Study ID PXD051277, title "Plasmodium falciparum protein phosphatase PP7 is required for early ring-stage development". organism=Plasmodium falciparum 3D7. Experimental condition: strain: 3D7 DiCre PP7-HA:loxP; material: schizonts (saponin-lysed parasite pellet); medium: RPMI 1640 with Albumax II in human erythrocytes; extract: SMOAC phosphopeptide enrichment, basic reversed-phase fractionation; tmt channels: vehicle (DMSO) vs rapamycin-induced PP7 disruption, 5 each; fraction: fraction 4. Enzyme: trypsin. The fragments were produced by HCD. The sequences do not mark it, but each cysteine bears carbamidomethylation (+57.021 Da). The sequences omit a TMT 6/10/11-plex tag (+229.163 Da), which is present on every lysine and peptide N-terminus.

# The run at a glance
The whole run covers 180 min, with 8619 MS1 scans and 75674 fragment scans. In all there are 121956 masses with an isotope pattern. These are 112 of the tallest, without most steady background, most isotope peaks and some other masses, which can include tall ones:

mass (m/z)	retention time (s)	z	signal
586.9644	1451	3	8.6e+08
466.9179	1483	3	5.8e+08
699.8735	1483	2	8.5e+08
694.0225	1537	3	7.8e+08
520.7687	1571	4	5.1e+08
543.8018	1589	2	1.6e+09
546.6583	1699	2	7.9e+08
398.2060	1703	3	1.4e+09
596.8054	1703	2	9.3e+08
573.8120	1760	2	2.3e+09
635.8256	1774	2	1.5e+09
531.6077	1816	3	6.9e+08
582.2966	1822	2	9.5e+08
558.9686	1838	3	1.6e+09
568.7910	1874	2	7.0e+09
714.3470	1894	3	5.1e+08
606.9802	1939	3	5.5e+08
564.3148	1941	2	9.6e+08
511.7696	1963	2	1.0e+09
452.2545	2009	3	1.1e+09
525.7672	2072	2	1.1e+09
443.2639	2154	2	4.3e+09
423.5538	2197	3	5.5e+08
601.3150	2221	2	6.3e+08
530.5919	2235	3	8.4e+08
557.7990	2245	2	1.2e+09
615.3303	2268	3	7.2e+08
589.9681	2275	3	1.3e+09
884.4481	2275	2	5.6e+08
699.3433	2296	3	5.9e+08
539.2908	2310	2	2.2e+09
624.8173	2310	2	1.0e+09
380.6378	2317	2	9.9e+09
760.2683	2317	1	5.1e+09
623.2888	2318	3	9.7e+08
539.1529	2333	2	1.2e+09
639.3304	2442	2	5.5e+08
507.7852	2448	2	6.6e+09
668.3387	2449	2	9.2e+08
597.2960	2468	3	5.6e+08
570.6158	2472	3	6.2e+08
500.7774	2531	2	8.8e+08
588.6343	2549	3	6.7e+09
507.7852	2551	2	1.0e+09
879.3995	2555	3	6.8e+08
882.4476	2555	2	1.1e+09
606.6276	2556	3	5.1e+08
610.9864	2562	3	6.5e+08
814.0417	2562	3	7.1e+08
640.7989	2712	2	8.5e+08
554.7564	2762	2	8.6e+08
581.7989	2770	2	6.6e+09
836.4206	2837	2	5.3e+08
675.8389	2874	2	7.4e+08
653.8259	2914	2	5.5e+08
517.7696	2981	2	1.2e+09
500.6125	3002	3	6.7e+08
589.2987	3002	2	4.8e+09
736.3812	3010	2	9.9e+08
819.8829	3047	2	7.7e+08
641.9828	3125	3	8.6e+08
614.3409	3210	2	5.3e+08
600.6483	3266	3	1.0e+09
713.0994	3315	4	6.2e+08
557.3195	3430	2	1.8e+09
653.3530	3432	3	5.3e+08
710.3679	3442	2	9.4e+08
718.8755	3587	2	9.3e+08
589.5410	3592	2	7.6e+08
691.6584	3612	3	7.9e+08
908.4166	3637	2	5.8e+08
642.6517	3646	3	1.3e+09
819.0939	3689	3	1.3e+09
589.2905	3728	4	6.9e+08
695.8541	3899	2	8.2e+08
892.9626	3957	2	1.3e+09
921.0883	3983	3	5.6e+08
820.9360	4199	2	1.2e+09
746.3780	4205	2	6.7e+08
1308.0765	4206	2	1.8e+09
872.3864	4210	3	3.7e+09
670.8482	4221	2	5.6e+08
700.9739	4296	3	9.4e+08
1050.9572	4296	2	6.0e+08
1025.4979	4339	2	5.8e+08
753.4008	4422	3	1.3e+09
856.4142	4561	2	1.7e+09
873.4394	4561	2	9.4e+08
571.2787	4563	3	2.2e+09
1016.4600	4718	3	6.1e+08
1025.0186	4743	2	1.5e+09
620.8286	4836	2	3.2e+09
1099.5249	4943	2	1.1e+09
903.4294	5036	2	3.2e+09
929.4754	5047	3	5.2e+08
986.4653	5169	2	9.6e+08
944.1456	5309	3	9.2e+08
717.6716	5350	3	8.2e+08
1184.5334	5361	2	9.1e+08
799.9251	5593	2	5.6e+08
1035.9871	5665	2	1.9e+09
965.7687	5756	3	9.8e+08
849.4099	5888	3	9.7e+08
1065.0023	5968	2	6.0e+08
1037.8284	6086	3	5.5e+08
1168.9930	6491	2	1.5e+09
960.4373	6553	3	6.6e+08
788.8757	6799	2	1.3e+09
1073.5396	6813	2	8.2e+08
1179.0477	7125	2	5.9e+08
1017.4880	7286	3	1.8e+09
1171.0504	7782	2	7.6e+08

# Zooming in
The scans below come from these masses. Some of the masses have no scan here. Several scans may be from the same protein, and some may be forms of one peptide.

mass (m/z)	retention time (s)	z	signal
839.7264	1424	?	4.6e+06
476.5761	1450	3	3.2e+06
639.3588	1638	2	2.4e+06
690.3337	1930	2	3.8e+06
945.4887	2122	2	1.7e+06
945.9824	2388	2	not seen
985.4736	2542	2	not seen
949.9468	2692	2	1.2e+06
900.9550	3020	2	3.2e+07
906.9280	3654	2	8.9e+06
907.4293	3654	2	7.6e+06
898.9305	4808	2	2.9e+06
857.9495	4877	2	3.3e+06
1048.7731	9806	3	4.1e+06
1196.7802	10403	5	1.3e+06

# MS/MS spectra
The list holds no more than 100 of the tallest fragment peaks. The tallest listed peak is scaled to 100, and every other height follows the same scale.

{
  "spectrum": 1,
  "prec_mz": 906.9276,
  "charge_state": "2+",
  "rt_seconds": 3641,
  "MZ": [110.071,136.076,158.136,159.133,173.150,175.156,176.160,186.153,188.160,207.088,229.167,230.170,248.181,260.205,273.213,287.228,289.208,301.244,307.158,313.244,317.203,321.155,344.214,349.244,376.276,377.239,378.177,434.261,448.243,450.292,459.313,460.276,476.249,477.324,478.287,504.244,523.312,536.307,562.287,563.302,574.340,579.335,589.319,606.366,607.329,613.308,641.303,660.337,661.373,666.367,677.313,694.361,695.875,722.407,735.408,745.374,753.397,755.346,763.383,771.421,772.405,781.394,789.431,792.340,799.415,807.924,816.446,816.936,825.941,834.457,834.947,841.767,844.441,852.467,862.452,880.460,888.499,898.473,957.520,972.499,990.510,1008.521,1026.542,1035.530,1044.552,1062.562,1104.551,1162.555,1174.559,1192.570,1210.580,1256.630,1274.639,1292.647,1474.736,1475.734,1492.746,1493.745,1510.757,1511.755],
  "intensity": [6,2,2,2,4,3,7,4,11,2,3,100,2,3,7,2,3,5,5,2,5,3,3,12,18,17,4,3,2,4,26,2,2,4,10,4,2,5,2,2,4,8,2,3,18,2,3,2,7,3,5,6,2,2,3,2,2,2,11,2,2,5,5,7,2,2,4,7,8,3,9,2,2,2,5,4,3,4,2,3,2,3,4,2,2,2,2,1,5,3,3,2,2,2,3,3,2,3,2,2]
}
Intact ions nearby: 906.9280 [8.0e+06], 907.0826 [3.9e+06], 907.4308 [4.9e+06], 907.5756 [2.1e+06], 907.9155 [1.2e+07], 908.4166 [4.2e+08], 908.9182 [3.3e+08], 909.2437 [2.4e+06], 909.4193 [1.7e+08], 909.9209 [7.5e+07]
Identified fragments:
- y1, 376.28
- y2, 523.31
- b1, 377.24
- b2, 478.29
- b3, 607.33
- b4, 694.36
- b5, 781.39
- b6, 880.46
- b7, 1008.52
- y2-CH4SO, 459.31
- y3-CH4SO, 574.34
- b2-H2O, 460.28
- b3-H2O, 589.32
- b5-H2O, 763.38
- b6-H2O, 862.45
- b7-H2O, 990.51
- b9-H3PO4, 1192.57
- a1, 349.24
- a2, 450.29
- a3, 579.34
- a4, 666.37
- a5, 753.40
- a6, 852.47
- cleaved tag, 230.17
Sequence: FTESSVQS[Phospho]DM[Oxidation]K
Certainty: confident
Other possibilities: none found

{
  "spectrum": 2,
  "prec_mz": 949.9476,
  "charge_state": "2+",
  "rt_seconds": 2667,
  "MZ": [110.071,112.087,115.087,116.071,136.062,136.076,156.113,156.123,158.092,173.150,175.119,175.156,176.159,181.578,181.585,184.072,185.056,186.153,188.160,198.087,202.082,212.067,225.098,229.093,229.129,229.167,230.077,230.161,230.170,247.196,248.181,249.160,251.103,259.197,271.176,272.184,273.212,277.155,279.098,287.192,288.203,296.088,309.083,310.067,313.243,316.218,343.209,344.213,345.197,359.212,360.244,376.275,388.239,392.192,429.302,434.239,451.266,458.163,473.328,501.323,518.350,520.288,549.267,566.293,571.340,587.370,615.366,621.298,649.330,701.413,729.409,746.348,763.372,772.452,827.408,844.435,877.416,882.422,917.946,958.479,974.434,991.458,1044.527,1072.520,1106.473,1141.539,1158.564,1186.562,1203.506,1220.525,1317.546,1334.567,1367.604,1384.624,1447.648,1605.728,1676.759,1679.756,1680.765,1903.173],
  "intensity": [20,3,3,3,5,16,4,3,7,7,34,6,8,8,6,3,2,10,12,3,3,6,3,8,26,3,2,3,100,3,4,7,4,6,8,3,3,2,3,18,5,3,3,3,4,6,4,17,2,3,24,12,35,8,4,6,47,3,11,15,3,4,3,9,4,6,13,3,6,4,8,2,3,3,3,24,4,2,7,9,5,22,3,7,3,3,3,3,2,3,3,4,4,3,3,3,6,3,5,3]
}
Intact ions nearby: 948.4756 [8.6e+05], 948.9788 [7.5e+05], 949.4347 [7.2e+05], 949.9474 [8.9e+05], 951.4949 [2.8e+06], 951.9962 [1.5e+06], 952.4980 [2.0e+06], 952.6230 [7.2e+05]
Identified fragments:
- y1, 175.12
- y2, 288.20
- y3, 451.27
- y4, 566.29
- b1, 287.19
- b2, 388.24
- b3, 501.32
- b4, 615.37
- b5, 729.41
- b6, 844.44
- b7, 958.48
- b8, 1072.52
- b9, 1186.56
- y1-NH3, 158.09
- y2-NH3, 271.18
- y3-NH3, 434.24
- y4-NH3, 549.27
- y5-CH4SO, 649.33
- y6-CH4SO, 763.37
- y7-CH4SO, 877.42
- y8-CH4SO, 991.46
- y10-CH4SO, 1220.53
- y11-CH4SO, 1334.57
- y12-CH4SO, 1447.65
- b6-NH3, 827.41
- b11-CH4SO, 1384.62
- a1, 259.20
- a2, 360.24
- a3, 473.33
- a4, 587.37
- a5, 701.41
- a8, 1044.53
- a9, 1158.56
- precursor-CH4SO 2+, 917.95
- NNDN internal, 458.16
- R-NH3 immonium, 112.09
- Y immonium, 136.08
- cleaved tag, 230.17
Sequence: GTINNDNNNM[Oxidation]DYLR
Certainty: confident
Other possibilities: none found

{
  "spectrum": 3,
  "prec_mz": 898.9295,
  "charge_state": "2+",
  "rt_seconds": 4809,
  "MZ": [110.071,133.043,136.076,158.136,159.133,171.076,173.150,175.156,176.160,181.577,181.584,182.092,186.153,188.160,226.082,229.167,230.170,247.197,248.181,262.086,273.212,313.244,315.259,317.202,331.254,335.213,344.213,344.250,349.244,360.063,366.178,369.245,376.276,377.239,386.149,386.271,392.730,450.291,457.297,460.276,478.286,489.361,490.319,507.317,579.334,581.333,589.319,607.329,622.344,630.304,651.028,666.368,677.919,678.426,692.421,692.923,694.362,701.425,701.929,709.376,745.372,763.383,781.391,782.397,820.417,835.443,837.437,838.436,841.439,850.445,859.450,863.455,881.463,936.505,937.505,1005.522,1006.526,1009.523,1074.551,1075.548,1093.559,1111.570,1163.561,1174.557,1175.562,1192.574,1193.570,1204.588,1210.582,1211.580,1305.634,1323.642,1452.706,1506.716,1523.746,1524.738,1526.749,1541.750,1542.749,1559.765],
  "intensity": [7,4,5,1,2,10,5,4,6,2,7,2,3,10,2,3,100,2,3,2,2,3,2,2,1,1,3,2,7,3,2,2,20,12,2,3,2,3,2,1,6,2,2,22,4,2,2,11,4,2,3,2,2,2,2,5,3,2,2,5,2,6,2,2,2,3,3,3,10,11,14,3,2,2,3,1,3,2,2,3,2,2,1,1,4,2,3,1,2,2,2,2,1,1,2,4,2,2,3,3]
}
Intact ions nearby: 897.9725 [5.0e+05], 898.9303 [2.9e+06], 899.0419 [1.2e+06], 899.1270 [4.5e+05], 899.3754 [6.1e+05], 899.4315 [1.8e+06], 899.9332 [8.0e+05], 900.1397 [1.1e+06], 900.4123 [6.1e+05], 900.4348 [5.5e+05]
Against scan 1, this peptide measures about 16.00 Da lighter. Shared peaks include that scan's b1, b2, b3, b4 and y1. Shifted by that mass: that scan's y2 to 507.32.
Identified fragments:
- y1, 376.28
- y2, 507.32
- y3, 622.34
- y4, 709.38
- y5, 837.44
- y6, 936.51
- b1, 377.24
- b2, 478.29
- b3, 607.33
- b4, 694.36
- y7-H3PO4, 1005.52
- b2-H2O, 460.28
- b3-H2O, 589.32
- b5-H3PO4, 763.38
- b9-H3PO4, 1192.57
- a1, 349.24
- a2, 450.29
- a3, 579.33
- a4, 666.37
- cleaved tag, 230.17
Sequence: FTESS[Phospho]VQSDMK
Certainty: confident
Other possibilities: none found

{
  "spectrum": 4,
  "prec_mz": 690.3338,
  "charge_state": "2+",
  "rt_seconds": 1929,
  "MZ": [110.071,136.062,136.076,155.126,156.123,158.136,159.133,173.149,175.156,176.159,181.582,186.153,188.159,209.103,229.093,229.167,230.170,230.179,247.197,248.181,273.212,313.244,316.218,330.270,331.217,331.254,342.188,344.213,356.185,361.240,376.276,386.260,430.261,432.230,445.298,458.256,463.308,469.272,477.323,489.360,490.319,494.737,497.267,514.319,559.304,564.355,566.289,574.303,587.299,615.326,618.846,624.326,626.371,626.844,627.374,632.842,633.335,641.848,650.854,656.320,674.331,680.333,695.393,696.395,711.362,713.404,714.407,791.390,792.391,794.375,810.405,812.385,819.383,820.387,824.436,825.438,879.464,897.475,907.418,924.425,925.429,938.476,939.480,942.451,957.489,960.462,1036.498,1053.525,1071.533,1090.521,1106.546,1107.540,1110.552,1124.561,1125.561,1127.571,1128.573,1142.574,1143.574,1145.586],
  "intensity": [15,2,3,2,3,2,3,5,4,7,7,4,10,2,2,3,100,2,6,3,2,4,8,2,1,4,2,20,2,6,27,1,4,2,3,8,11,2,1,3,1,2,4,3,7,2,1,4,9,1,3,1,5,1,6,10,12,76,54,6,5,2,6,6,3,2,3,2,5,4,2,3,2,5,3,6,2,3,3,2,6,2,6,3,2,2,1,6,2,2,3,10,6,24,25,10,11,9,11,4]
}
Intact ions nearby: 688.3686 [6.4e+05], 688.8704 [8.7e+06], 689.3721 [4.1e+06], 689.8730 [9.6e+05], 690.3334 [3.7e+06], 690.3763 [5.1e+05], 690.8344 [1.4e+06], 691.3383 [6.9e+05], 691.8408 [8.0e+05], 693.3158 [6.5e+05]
Identified fragments:
- y1, 376.28
- y2, 463.31
- y3, 626.37
- b1, 344.21
- b2, 458.26
- b3, 587.30
- y2-H2O, 445.30
- y4-H3PO4, 695.39
- y5-H3PO4, 824.44
- y6-H3PO4, 938.48
- b4-H3PO4, 656.32
- b5-H3PO4, 819.38
- a1, 316.22
- a2, 430.26
- a3, 559.30
- Y immonium, 136.08
- cleaved tag, 230.17
Sequence: NNES[Phospho]YSK
Certainty: confident
Other possibilities: none found

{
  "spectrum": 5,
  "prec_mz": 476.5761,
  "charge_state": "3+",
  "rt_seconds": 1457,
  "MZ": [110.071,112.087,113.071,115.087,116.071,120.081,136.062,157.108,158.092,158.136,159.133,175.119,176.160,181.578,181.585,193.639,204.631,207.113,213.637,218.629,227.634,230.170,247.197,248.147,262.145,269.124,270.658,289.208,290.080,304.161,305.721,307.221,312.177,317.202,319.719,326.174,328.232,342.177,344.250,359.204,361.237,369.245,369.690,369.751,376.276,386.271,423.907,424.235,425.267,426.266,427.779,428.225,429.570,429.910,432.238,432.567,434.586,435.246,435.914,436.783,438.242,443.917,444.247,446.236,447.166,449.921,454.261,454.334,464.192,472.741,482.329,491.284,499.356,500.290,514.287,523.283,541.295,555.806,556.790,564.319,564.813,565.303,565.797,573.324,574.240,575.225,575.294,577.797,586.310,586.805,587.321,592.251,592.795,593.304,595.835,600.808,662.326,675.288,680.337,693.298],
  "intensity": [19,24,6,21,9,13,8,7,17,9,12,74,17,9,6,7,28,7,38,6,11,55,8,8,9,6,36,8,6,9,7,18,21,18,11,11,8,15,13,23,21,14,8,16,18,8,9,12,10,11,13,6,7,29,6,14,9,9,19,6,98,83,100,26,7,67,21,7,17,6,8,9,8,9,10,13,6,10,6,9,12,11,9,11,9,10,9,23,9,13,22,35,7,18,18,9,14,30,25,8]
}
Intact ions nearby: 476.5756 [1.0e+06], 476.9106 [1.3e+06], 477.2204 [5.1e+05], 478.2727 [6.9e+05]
Identified fragments:
- y1, 175.12
- y2, 304.16
- y3, 464.19
- y4, 592.25
- b1, 386.27
- b1 2+, 193.64
- b2, 499.36
- b3 2+, 328.23
- y1-H2O, 157.11
- y1-NH3, 158.09
- y3-NH3, 447.17
- y4-H2O, 574.24
- y4-NH3, 575.23
- y5-H3PO4, 675.29
- y7-H3PO4 2+, 472.74
- b2-NH3, 482.33
- b3-NH3 2+, 319.72
- b4-H3PO4 2+, 369.75
- precursor-H3PO4 3+, 443.92
- R-NH3 immonium, 112.09
- cleaved tag, 230.17
- precursor-H3PO4 3+ isotope, 444.25
Sequence: RLRT[Phospho]QCER
Certainty: confident
Other possibilities: none found

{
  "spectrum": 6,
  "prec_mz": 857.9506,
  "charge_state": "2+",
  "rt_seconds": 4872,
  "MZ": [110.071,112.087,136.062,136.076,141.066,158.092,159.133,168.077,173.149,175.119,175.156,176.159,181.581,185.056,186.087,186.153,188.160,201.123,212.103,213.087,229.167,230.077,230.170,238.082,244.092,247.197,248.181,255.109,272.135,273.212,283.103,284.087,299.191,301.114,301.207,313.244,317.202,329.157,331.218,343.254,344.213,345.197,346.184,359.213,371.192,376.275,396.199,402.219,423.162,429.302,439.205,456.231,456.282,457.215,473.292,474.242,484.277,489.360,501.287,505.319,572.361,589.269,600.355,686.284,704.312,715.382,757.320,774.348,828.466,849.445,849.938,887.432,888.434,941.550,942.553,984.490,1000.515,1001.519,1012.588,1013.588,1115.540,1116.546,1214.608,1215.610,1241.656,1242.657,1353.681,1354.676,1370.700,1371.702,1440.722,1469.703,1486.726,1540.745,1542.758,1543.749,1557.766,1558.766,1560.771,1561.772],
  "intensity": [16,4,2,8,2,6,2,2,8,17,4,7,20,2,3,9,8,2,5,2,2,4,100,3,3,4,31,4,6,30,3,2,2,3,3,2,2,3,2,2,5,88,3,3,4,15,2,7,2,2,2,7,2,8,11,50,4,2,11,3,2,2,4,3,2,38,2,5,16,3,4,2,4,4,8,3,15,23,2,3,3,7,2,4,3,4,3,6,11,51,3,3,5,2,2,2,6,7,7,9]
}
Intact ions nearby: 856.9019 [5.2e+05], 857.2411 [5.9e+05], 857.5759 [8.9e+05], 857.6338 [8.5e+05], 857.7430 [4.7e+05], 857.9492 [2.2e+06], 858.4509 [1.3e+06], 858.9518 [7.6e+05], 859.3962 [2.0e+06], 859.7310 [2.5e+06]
Identified fragments:
- y1, 175.12
- y3, 346.18
- y4, 474.24
- y5, 589.27
- y7, 774.35
- y8, 887.43
- y9, 1000.52
- y10, 1115.54
- y11, 1214.61
- y13, 1370.70
- b1, 345.20
- b2, 402.22
- b3, 501.29
- b4, 600.36
- b5, 715.38
- b6, 828.47
- b7, 941.55
- b8, 1012.59
- b10, 1241.66
- y1-NH3, 158.09
- y2-NH3, 272.14
- y3-NH3, 329.16
- y4-H2O, 456.23
- y4-NH3, 457.22
- y6-NH3, 686.28
- y7-NH3, 757.32
- y13-NH3, 1353.68
- a1, 317.20
- a3, 473.29
- a4, 572.36
- AND internal, 301.11
- GVVD internal, 371.19
- R-NH3 immonium, 112.09
- cleaved tag, 230.17
- b10 isotope, 1242.66
Sequence: N[Deamidated]GVVDIIANDQGNR
Certainty: confident
Other possibilities: none found

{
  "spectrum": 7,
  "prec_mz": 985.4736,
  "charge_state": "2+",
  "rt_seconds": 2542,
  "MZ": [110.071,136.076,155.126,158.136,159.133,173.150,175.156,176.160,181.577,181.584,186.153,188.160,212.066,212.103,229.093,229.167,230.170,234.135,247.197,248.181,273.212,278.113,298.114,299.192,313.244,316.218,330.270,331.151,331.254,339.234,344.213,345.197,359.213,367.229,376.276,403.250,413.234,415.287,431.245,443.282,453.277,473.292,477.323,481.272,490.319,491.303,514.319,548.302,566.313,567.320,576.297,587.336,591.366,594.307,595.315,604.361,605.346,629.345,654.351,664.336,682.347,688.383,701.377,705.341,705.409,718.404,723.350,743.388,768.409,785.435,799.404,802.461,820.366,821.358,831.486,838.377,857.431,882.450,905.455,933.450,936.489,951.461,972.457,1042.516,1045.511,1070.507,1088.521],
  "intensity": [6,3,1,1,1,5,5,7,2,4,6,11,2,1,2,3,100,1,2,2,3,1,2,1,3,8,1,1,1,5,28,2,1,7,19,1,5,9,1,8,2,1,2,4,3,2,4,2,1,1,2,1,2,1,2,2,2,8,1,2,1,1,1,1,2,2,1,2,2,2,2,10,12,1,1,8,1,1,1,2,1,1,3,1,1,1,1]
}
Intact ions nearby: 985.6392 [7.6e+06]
Identified fragments:
- y1, 376.28
- y2, 490.32
- y3, 604.36
- y4, 718.40
- y5, 831.49
- b1, 344.21
- b2, 443.28
- b3, 514.32
- b4, 629.35
- b5, 743.39
- b6, 857.43
- b7, 972.46
- y2-NH3, 473.29
- y3-NH3, 587.34
- y4-NH3, 701.38
- a1, 316.22
- a2, 415.29
- precursor-H3PO4 2+, 936.49
- cleaved tag, 230.17
Sequence: NVADNNDS[Phospho]LNNNK
Certainty: confident
Other possibilities: none found

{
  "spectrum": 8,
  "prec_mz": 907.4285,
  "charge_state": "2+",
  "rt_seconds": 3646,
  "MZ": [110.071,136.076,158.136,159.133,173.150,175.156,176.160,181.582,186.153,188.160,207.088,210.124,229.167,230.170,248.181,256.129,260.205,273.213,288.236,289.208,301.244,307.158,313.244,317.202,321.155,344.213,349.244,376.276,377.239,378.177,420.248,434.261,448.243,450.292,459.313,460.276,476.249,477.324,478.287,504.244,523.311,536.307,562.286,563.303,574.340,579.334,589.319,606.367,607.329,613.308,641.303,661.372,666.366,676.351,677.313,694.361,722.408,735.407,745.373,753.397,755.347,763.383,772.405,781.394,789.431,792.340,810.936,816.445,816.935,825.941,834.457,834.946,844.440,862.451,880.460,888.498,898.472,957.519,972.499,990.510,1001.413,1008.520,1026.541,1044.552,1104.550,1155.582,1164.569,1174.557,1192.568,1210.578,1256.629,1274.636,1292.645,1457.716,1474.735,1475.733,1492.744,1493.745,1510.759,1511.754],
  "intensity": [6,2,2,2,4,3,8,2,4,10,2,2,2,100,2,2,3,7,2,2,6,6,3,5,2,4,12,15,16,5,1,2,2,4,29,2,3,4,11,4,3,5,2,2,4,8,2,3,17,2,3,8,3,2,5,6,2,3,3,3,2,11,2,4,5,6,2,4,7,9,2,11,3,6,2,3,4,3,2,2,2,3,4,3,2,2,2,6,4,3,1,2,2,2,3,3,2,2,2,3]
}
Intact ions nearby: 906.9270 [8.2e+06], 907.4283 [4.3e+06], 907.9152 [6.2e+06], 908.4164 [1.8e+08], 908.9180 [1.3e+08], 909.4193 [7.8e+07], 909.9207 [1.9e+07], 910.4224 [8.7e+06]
Identified fragments:
- y1, 376.28
- y2, 523.31
- b1, 377.24
- b2, 478.29
- b3, 607.33
- b4, 694.36
- b5, 781.39
- b6, 880.46
- b7, 1008.52
- y2-CH4SO, 459.31
- y3-CH4SO, 574.34
- b2-H2O, 460.28
- b3-H2O, 589.32
- b4-H2O, 676.35
- b5-H2O, 763.38
- b6-H2O, 862.45
- b7-H2O, 990.51
- b9-H3PO4, 1192.57
- a1, 349.24
- a2, 450.29
- a3, 579.33
- a4, 666.37
- a5, 753.40
- cleaved tag, 230.17
Sequence: FTESSVQS[Phospho]DM[Oxidation]K as its M+1 isotope
Certainty: confident
Other possibilities: none found

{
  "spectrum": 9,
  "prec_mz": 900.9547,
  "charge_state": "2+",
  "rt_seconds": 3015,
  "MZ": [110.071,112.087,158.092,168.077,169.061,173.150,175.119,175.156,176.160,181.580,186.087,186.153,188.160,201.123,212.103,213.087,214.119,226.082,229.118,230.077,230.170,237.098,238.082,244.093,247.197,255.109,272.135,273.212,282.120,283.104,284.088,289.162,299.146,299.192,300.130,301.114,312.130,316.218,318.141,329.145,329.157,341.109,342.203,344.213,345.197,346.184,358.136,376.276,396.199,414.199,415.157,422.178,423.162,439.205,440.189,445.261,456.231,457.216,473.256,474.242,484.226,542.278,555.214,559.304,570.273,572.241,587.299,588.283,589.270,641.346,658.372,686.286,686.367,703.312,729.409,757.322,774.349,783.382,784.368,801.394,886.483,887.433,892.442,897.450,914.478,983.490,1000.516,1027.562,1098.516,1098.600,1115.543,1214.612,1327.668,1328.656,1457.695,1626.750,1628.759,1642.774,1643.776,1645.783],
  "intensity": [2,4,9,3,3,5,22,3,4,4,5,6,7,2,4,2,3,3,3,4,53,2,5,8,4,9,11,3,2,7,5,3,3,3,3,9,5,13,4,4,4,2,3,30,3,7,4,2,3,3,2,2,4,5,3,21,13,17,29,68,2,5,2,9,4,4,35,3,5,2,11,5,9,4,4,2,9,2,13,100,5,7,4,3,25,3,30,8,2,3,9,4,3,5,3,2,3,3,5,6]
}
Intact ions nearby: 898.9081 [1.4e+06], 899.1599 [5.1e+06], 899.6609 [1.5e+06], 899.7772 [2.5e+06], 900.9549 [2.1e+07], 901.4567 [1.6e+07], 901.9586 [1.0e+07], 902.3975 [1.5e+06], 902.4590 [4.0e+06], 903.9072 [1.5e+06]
Identified fragments:
- y1, 175.12
- y2, 289.16
- y3, 346.18
- y4, 474.24
- y5, 589.27
- y6, 703.31
- y7, 774.35
- y8, 887.43
- y9, 1000.52
- y10, 1115.54
- y11, 1214.61
- y12, 1328.66
- y13, 1457.70
- b1, 344.21
- b2, 473.26
- b3, 587.30
- b4, 686.37
- b5, 801.39
- b6, 914.48
- b7, 1027.56
- b8, 1098.60
- b10, 1327.67
- y1-NH3, 158.09
- y2-NH3, 272.14
- y3-NH3, 329.16
- y4-NH3, 457.22
- y5-NH3, 572.24
- y6-NH3, 686.29
- y7-NH3, 757.32
- y9-NH3, 983.49
- y10-NH3, 1098.52
- b2-NH3, 456.23
- b3-NH3, 570.27
- b5-H2O, 783.38
- b5-NH3, 784.37
- b6-NH3, 897.45
- a1, 316.22
- a2, 445.26
- a3, 559.30
- a4, 658.37
- a6, 886.48
- precursor-NH3 2+, 892.44
- AN internal, 186.09
- DI-CO internal, 201.12
- NV internal, 214.12
- EN-H2O internal, 226.08
- DI internal, 229.12
- ND internal, 230.08
- EN internal, 244.09
- QGN internal, 300.13
- AND internal, 301.11
- NVD internal, 329.15
- DII internal, 342.20
- NDQ internal, 358.14
- IAND internal, 414.20
- NDQG internal, 415.16
- R-NH3 immonium, 112.09
- cleaved tag, 230.17
Sequence: NENVDIIANDQGNR
Certainty: confident
Other possibilities: none found

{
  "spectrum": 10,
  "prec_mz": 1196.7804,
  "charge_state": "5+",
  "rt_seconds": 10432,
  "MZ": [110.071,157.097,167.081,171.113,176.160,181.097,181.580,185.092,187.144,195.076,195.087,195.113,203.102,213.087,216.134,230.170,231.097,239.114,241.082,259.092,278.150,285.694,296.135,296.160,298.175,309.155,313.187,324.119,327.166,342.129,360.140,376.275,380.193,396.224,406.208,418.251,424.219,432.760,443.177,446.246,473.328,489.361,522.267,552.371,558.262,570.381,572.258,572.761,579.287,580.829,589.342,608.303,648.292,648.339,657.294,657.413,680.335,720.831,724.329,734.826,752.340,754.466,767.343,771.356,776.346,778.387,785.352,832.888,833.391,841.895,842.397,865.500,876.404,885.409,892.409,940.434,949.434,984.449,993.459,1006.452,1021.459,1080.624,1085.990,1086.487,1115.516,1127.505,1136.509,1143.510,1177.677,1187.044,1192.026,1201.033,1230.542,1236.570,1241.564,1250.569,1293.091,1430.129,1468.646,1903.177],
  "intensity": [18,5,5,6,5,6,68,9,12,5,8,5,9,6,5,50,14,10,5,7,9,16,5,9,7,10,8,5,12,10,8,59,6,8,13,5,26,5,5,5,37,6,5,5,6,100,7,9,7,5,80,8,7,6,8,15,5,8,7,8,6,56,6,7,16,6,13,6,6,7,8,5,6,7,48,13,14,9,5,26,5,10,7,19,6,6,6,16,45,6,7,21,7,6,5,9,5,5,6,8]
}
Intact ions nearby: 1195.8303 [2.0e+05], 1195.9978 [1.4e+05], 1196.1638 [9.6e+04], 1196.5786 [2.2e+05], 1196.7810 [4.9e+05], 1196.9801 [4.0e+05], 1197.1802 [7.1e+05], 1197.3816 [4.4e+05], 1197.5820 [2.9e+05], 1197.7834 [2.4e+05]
Identified fragments: no assignments
Sequence: unknown

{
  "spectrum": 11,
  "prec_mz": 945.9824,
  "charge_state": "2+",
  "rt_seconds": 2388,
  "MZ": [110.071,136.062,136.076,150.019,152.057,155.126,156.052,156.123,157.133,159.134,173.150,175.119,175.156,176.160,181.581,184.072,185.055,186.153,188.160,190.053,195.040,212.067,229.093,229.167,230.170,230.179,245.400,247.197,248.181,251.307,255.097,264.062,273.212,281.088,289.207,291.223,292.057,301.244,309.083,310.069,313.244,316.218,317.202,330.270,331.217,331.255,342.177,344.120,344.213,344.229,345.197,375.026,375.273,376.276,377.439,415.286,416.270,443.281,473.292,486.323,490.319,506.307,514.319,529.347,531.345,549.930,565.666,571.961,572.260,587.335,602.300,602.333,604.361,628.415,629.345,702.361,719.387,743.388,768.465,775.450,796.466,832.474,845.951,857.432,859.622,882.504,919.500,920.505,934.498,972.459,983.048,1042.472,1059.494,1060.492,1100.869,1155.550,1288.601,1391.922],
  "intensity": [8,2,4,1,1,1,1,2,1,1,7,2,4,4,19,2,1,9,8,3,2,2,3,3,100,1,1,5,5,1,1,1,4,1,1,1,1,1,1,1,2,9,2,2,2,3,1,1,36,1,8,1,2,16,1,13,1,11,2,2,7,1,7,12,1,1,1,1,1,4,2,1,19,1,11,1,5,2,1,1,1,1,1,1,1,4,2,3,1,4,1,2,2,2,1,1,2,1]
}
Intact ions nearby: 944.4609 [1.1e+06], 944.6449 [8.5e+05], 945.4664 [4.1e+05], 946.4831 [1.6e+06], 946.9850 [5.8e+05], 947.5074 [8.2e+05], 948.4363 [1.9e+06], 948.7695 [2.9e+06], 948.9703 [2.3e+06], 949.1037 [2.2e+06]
Compared with scan 7, the neutral mass is about 78.98 Da lighter. Shared peaks include scan 7's b3, b4, b5, b6, b7, y1, y2 and y3.
Identified fragments:
- y1, 376.28
- y2, 490.32
- y3, 604.36
- y4, 719.39
- y5, 832.47
- y6, 919.50
- b1, 344.21
- b2, 443.28
- b3, 514.32
- b4, 629.35
- b5, 743.39
- b6, 857.43
- b7, 972.46
- b8, 1059.49
- y2-NH3, 473.29
- y3-NH3, 587.34
- y4-NH3, 702.36
- b8-NH3, 1042.47
- b9-NH3, 1155.55
- a1, 316.22
- a2, 415.29
- a3, 486.32
- DNN internal, 344.12
- cleaved tag, 230.17
- b8 isotope, 1060.49
Sequence: NVADNNDSLN[Deamidated]NNK
Certainty: confident
Other possibilities: none found

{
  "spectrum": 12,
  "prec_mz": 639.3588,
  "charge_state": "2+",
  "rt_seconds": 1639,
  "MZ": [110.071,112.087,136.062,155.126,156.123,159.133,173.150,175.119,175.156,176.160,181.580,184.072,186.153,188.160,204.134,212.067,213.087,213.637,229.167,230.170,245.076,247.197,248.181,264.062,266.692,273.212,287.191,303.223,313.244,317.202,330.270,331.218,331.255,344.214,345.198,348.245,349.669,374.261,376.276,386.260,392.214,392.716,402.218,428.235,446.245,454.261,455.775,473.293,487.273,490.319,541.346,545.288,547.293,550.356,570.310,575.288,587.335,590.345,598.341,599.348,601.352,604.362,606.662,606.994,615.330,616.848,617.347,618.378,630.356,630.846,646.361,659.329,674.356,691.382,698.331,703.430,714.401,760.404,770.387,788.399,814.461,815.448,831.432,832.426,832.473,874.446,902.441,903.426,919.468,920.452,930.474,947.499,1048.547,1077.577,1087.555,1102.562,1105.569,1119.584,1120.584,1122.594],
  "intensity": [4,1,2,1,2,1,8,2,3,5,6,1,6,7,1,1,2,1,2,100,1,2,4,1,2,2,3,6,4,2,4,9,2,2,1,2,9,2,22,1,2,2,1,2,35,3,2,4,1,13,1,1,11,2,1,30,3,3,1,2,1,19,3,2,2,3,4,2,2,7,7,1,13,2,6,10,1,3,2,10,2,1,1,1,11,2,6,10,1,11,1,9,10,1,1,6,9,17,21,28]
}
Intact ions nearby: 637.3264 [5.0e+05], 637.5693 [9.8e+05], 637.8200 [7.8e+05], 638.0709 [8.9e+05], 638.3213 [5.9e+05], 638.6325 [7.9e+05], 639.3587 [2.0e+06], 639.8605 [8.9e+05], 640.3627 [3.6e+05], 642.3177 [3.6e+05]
Identified fragments:
- y1, 376.28
- y2, 490.32
- y3, 604.36
- y4, 703.43
- y5, 832.47
- y6, 947.50
- b1, 331.22
- b2, 446.25
- b3, 575.29
- b4, 674.36
- b5, 788.40
- b6, 902.44
- y2-NH3, 473.29
- y3-NH3, 587.34
- y5-H2O, 814.46
- y5-NH3, 815.45
- y6-NH3, 930.47
- b2-H2O, 428.24
- b5-H2O, 770.39
- a1, 303.22
- a3, 547.29
- a4, 646.36
- a5, 760.40
- a6, 874.45
- precursor-H2O 2+, 630.36
- precursor-NH3 2+, 630.85
- cleaved tag, 230.17
Sequence: TDEVNNK
Certainty: confident
Other possibilities: none found

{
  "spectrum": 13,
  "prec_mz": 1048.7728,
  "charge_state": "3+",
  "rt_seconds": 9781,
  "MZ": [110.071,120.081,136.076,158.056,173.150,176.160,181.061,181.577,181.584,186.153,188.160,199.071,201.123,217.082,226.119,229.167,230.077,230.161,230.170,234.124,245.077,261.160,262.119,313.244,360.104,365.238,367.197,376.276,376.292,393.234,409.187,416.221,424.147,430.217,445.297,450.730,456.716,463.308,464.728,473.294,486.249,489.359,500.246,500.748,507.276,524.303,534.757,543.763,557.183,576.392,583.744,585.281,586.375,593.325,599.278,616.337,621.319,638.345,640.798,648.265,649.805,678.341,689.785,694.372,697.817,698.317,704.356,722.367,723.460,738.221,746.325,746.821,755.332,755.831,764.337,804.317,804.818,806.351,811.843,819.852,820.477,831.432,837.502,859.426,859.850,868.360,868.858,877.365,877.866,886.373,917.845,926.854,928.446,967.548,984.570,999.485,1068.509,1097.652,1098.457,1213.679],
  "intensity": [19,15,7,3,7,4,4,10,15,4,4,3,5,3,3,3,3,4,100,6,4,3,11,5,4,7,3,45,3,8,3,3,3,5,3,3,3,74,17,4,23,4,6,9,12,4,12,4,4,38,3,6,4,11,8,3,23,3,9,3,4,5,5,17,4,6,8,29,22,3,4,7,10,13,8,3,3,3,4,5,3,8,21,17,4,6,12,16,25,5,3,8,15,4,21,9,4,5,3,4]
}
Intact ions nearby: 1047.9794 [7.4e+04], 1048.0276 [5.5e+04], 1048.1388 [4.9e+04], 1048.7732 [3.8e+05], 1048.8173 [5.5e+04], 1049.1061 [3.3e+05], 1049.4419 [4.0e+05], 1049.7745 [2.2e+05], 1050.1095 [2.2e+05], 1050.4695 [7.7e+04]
Identified fragments: no assignments
Sequence: unknown

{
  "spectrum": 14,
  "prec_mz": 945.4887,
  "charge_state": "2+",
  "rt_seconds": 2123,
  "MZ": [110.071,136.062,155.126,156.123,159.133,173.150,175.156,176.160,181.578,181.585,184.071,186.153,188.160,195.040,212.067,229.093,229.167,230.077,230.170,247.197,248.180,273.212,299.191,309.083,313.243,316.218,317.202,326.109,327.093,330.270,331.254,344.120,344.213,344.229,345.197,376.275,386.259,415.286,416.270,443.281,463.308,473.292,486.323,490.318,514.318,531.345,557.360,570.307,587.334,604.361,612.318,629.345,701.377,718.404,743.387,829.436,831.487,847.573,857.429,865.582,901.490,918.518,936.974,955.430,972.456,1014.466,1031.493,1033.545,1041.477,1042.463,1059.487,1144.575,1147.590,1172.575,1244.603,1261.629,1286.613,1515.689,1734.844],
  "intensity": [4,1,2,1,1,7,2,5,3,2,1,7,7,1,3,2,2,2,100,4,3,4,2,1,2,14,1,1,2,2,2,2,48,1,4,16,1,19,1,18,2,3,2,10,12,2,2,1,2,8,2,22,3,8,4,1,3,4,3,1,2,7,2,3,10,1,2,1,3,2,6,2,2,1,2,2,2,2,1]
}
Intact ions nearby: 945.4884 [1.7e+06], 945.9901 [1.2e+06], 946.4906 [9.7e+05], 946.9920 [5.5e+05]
Compared with scan 11, this peptide measures about 0.99 Da lighter. Recurring here: scan 11's b4, b5, b6, b7, b8, y1, y2 and y3. Moved by the same mass: scan 11's y4 to 718.40, y5 to 831.49, y6 to 918.52.
Identified fragments:
- y1, 376.28
- y2, 490.32
- y3, 604.36
- y4, 718.40
- y5, 831.49
- y6, 918.52
- y7, 1033.55
- y8, 1147.59
- y9, 1261.63
- b1, 344.21
- b2, 443.28
- b3, 514.32
- b4, 629.35
- b5, 743.39
- b6, 857.43
- b7, 972.46
- b8, 1059.49
- b9, 1172.58
- b10, 1286.61
- y2-NH3, 473.29
- y3-NH3, 587.33
- y4-NH3, 701.38
- y6-NH3, 901.49
- y9-NH3, 1244.60
- b4-NH3, 612.32
- b7-NH3, 955.43
- b8-H2O, 1041.48
- b8-NH3, 1042.46
- a1, 316.22
- a2, 415.29
- a3, 486.32
- a6, 829.44
- a8, 1031.49
- a9, 1144.58
- precursor-NH3 2+, 936.97
- NN internal, 229.09
- DN internal, 230.08
- DNN internal, 344.12
- cleaved tag, 230.17
Sequence: NVADNNDSLNNNK
Certainty: confident
Other possibilities: none found

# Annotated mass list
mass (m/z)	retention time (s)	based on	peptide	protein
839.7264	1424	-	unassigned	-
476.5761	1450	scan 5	RLRT[Phospho]QCER	Heat shock 70 kDa protein (P11144)
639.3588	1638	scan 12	TDEVNNK	Eukaryotic translation initation factor 4 gamma (C0H5B1)
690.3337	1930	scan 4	NNES[Phospho]YSK	Eukaryotic translation initation factor 4 gamma (C0H5B1)
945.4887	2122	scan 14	NVADNNDSLNNNK	Eukaryotic translation initation factor 4 gamma (C0H5B1)
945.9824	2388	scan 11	NVADNNDSLN[Deamidated]NNK	Eukaryotic translation initation factor 4 gamma (C0H5B1)
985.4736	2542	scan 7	NVADNNDS[Phospho]LNNNK	Eukaryotic translation initation factor 4 gamma (C0H5B1)
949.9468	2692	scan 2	GTINNDNNNM[Oxidation]DYLR	Eukaryotic translation initation factor 4 gamma (C0H5B1)
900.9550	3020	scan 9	NENVDIIANDQGNR	Heat shock 70 kDa protein (P11144)
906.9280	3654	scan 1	FTESSVQS[Phospho]DM[Oxidation]K	Heat shock 70 kDa protein (P11144)
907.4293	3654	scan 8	FTESSVQS[Phospho]DM[Oxidation]K as its M+1 isotope	Heat shock 70 kDa protein (P11144)
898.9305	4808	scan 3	FTESS[Phospho]VQSDMK	Heat shock 70 kDa protein (P11144)
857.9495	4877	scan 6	N[Deamidated]GVVDIIANDQGNR	a variant or close relative of Heat shock 70 kDa protein (P11144)
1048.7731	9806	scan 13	unassigned	-
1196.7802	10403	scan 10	unassigned	-

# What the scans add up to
- Scans 1, 3, 5, 6, 8 and 9: 4 peptides of Heat shock 70 kDa protein (P11144) or of its close relatives.
- Scans 2, 4, 7, 11, 12 and 14: 4 peptides of Eukaryotic translation initation factor 4 gamma (PF3D7_1312900, C0H5B1). These scans cover residues 387-400, 674-686, 884-890 and 1234-1240 of its 1255 residues.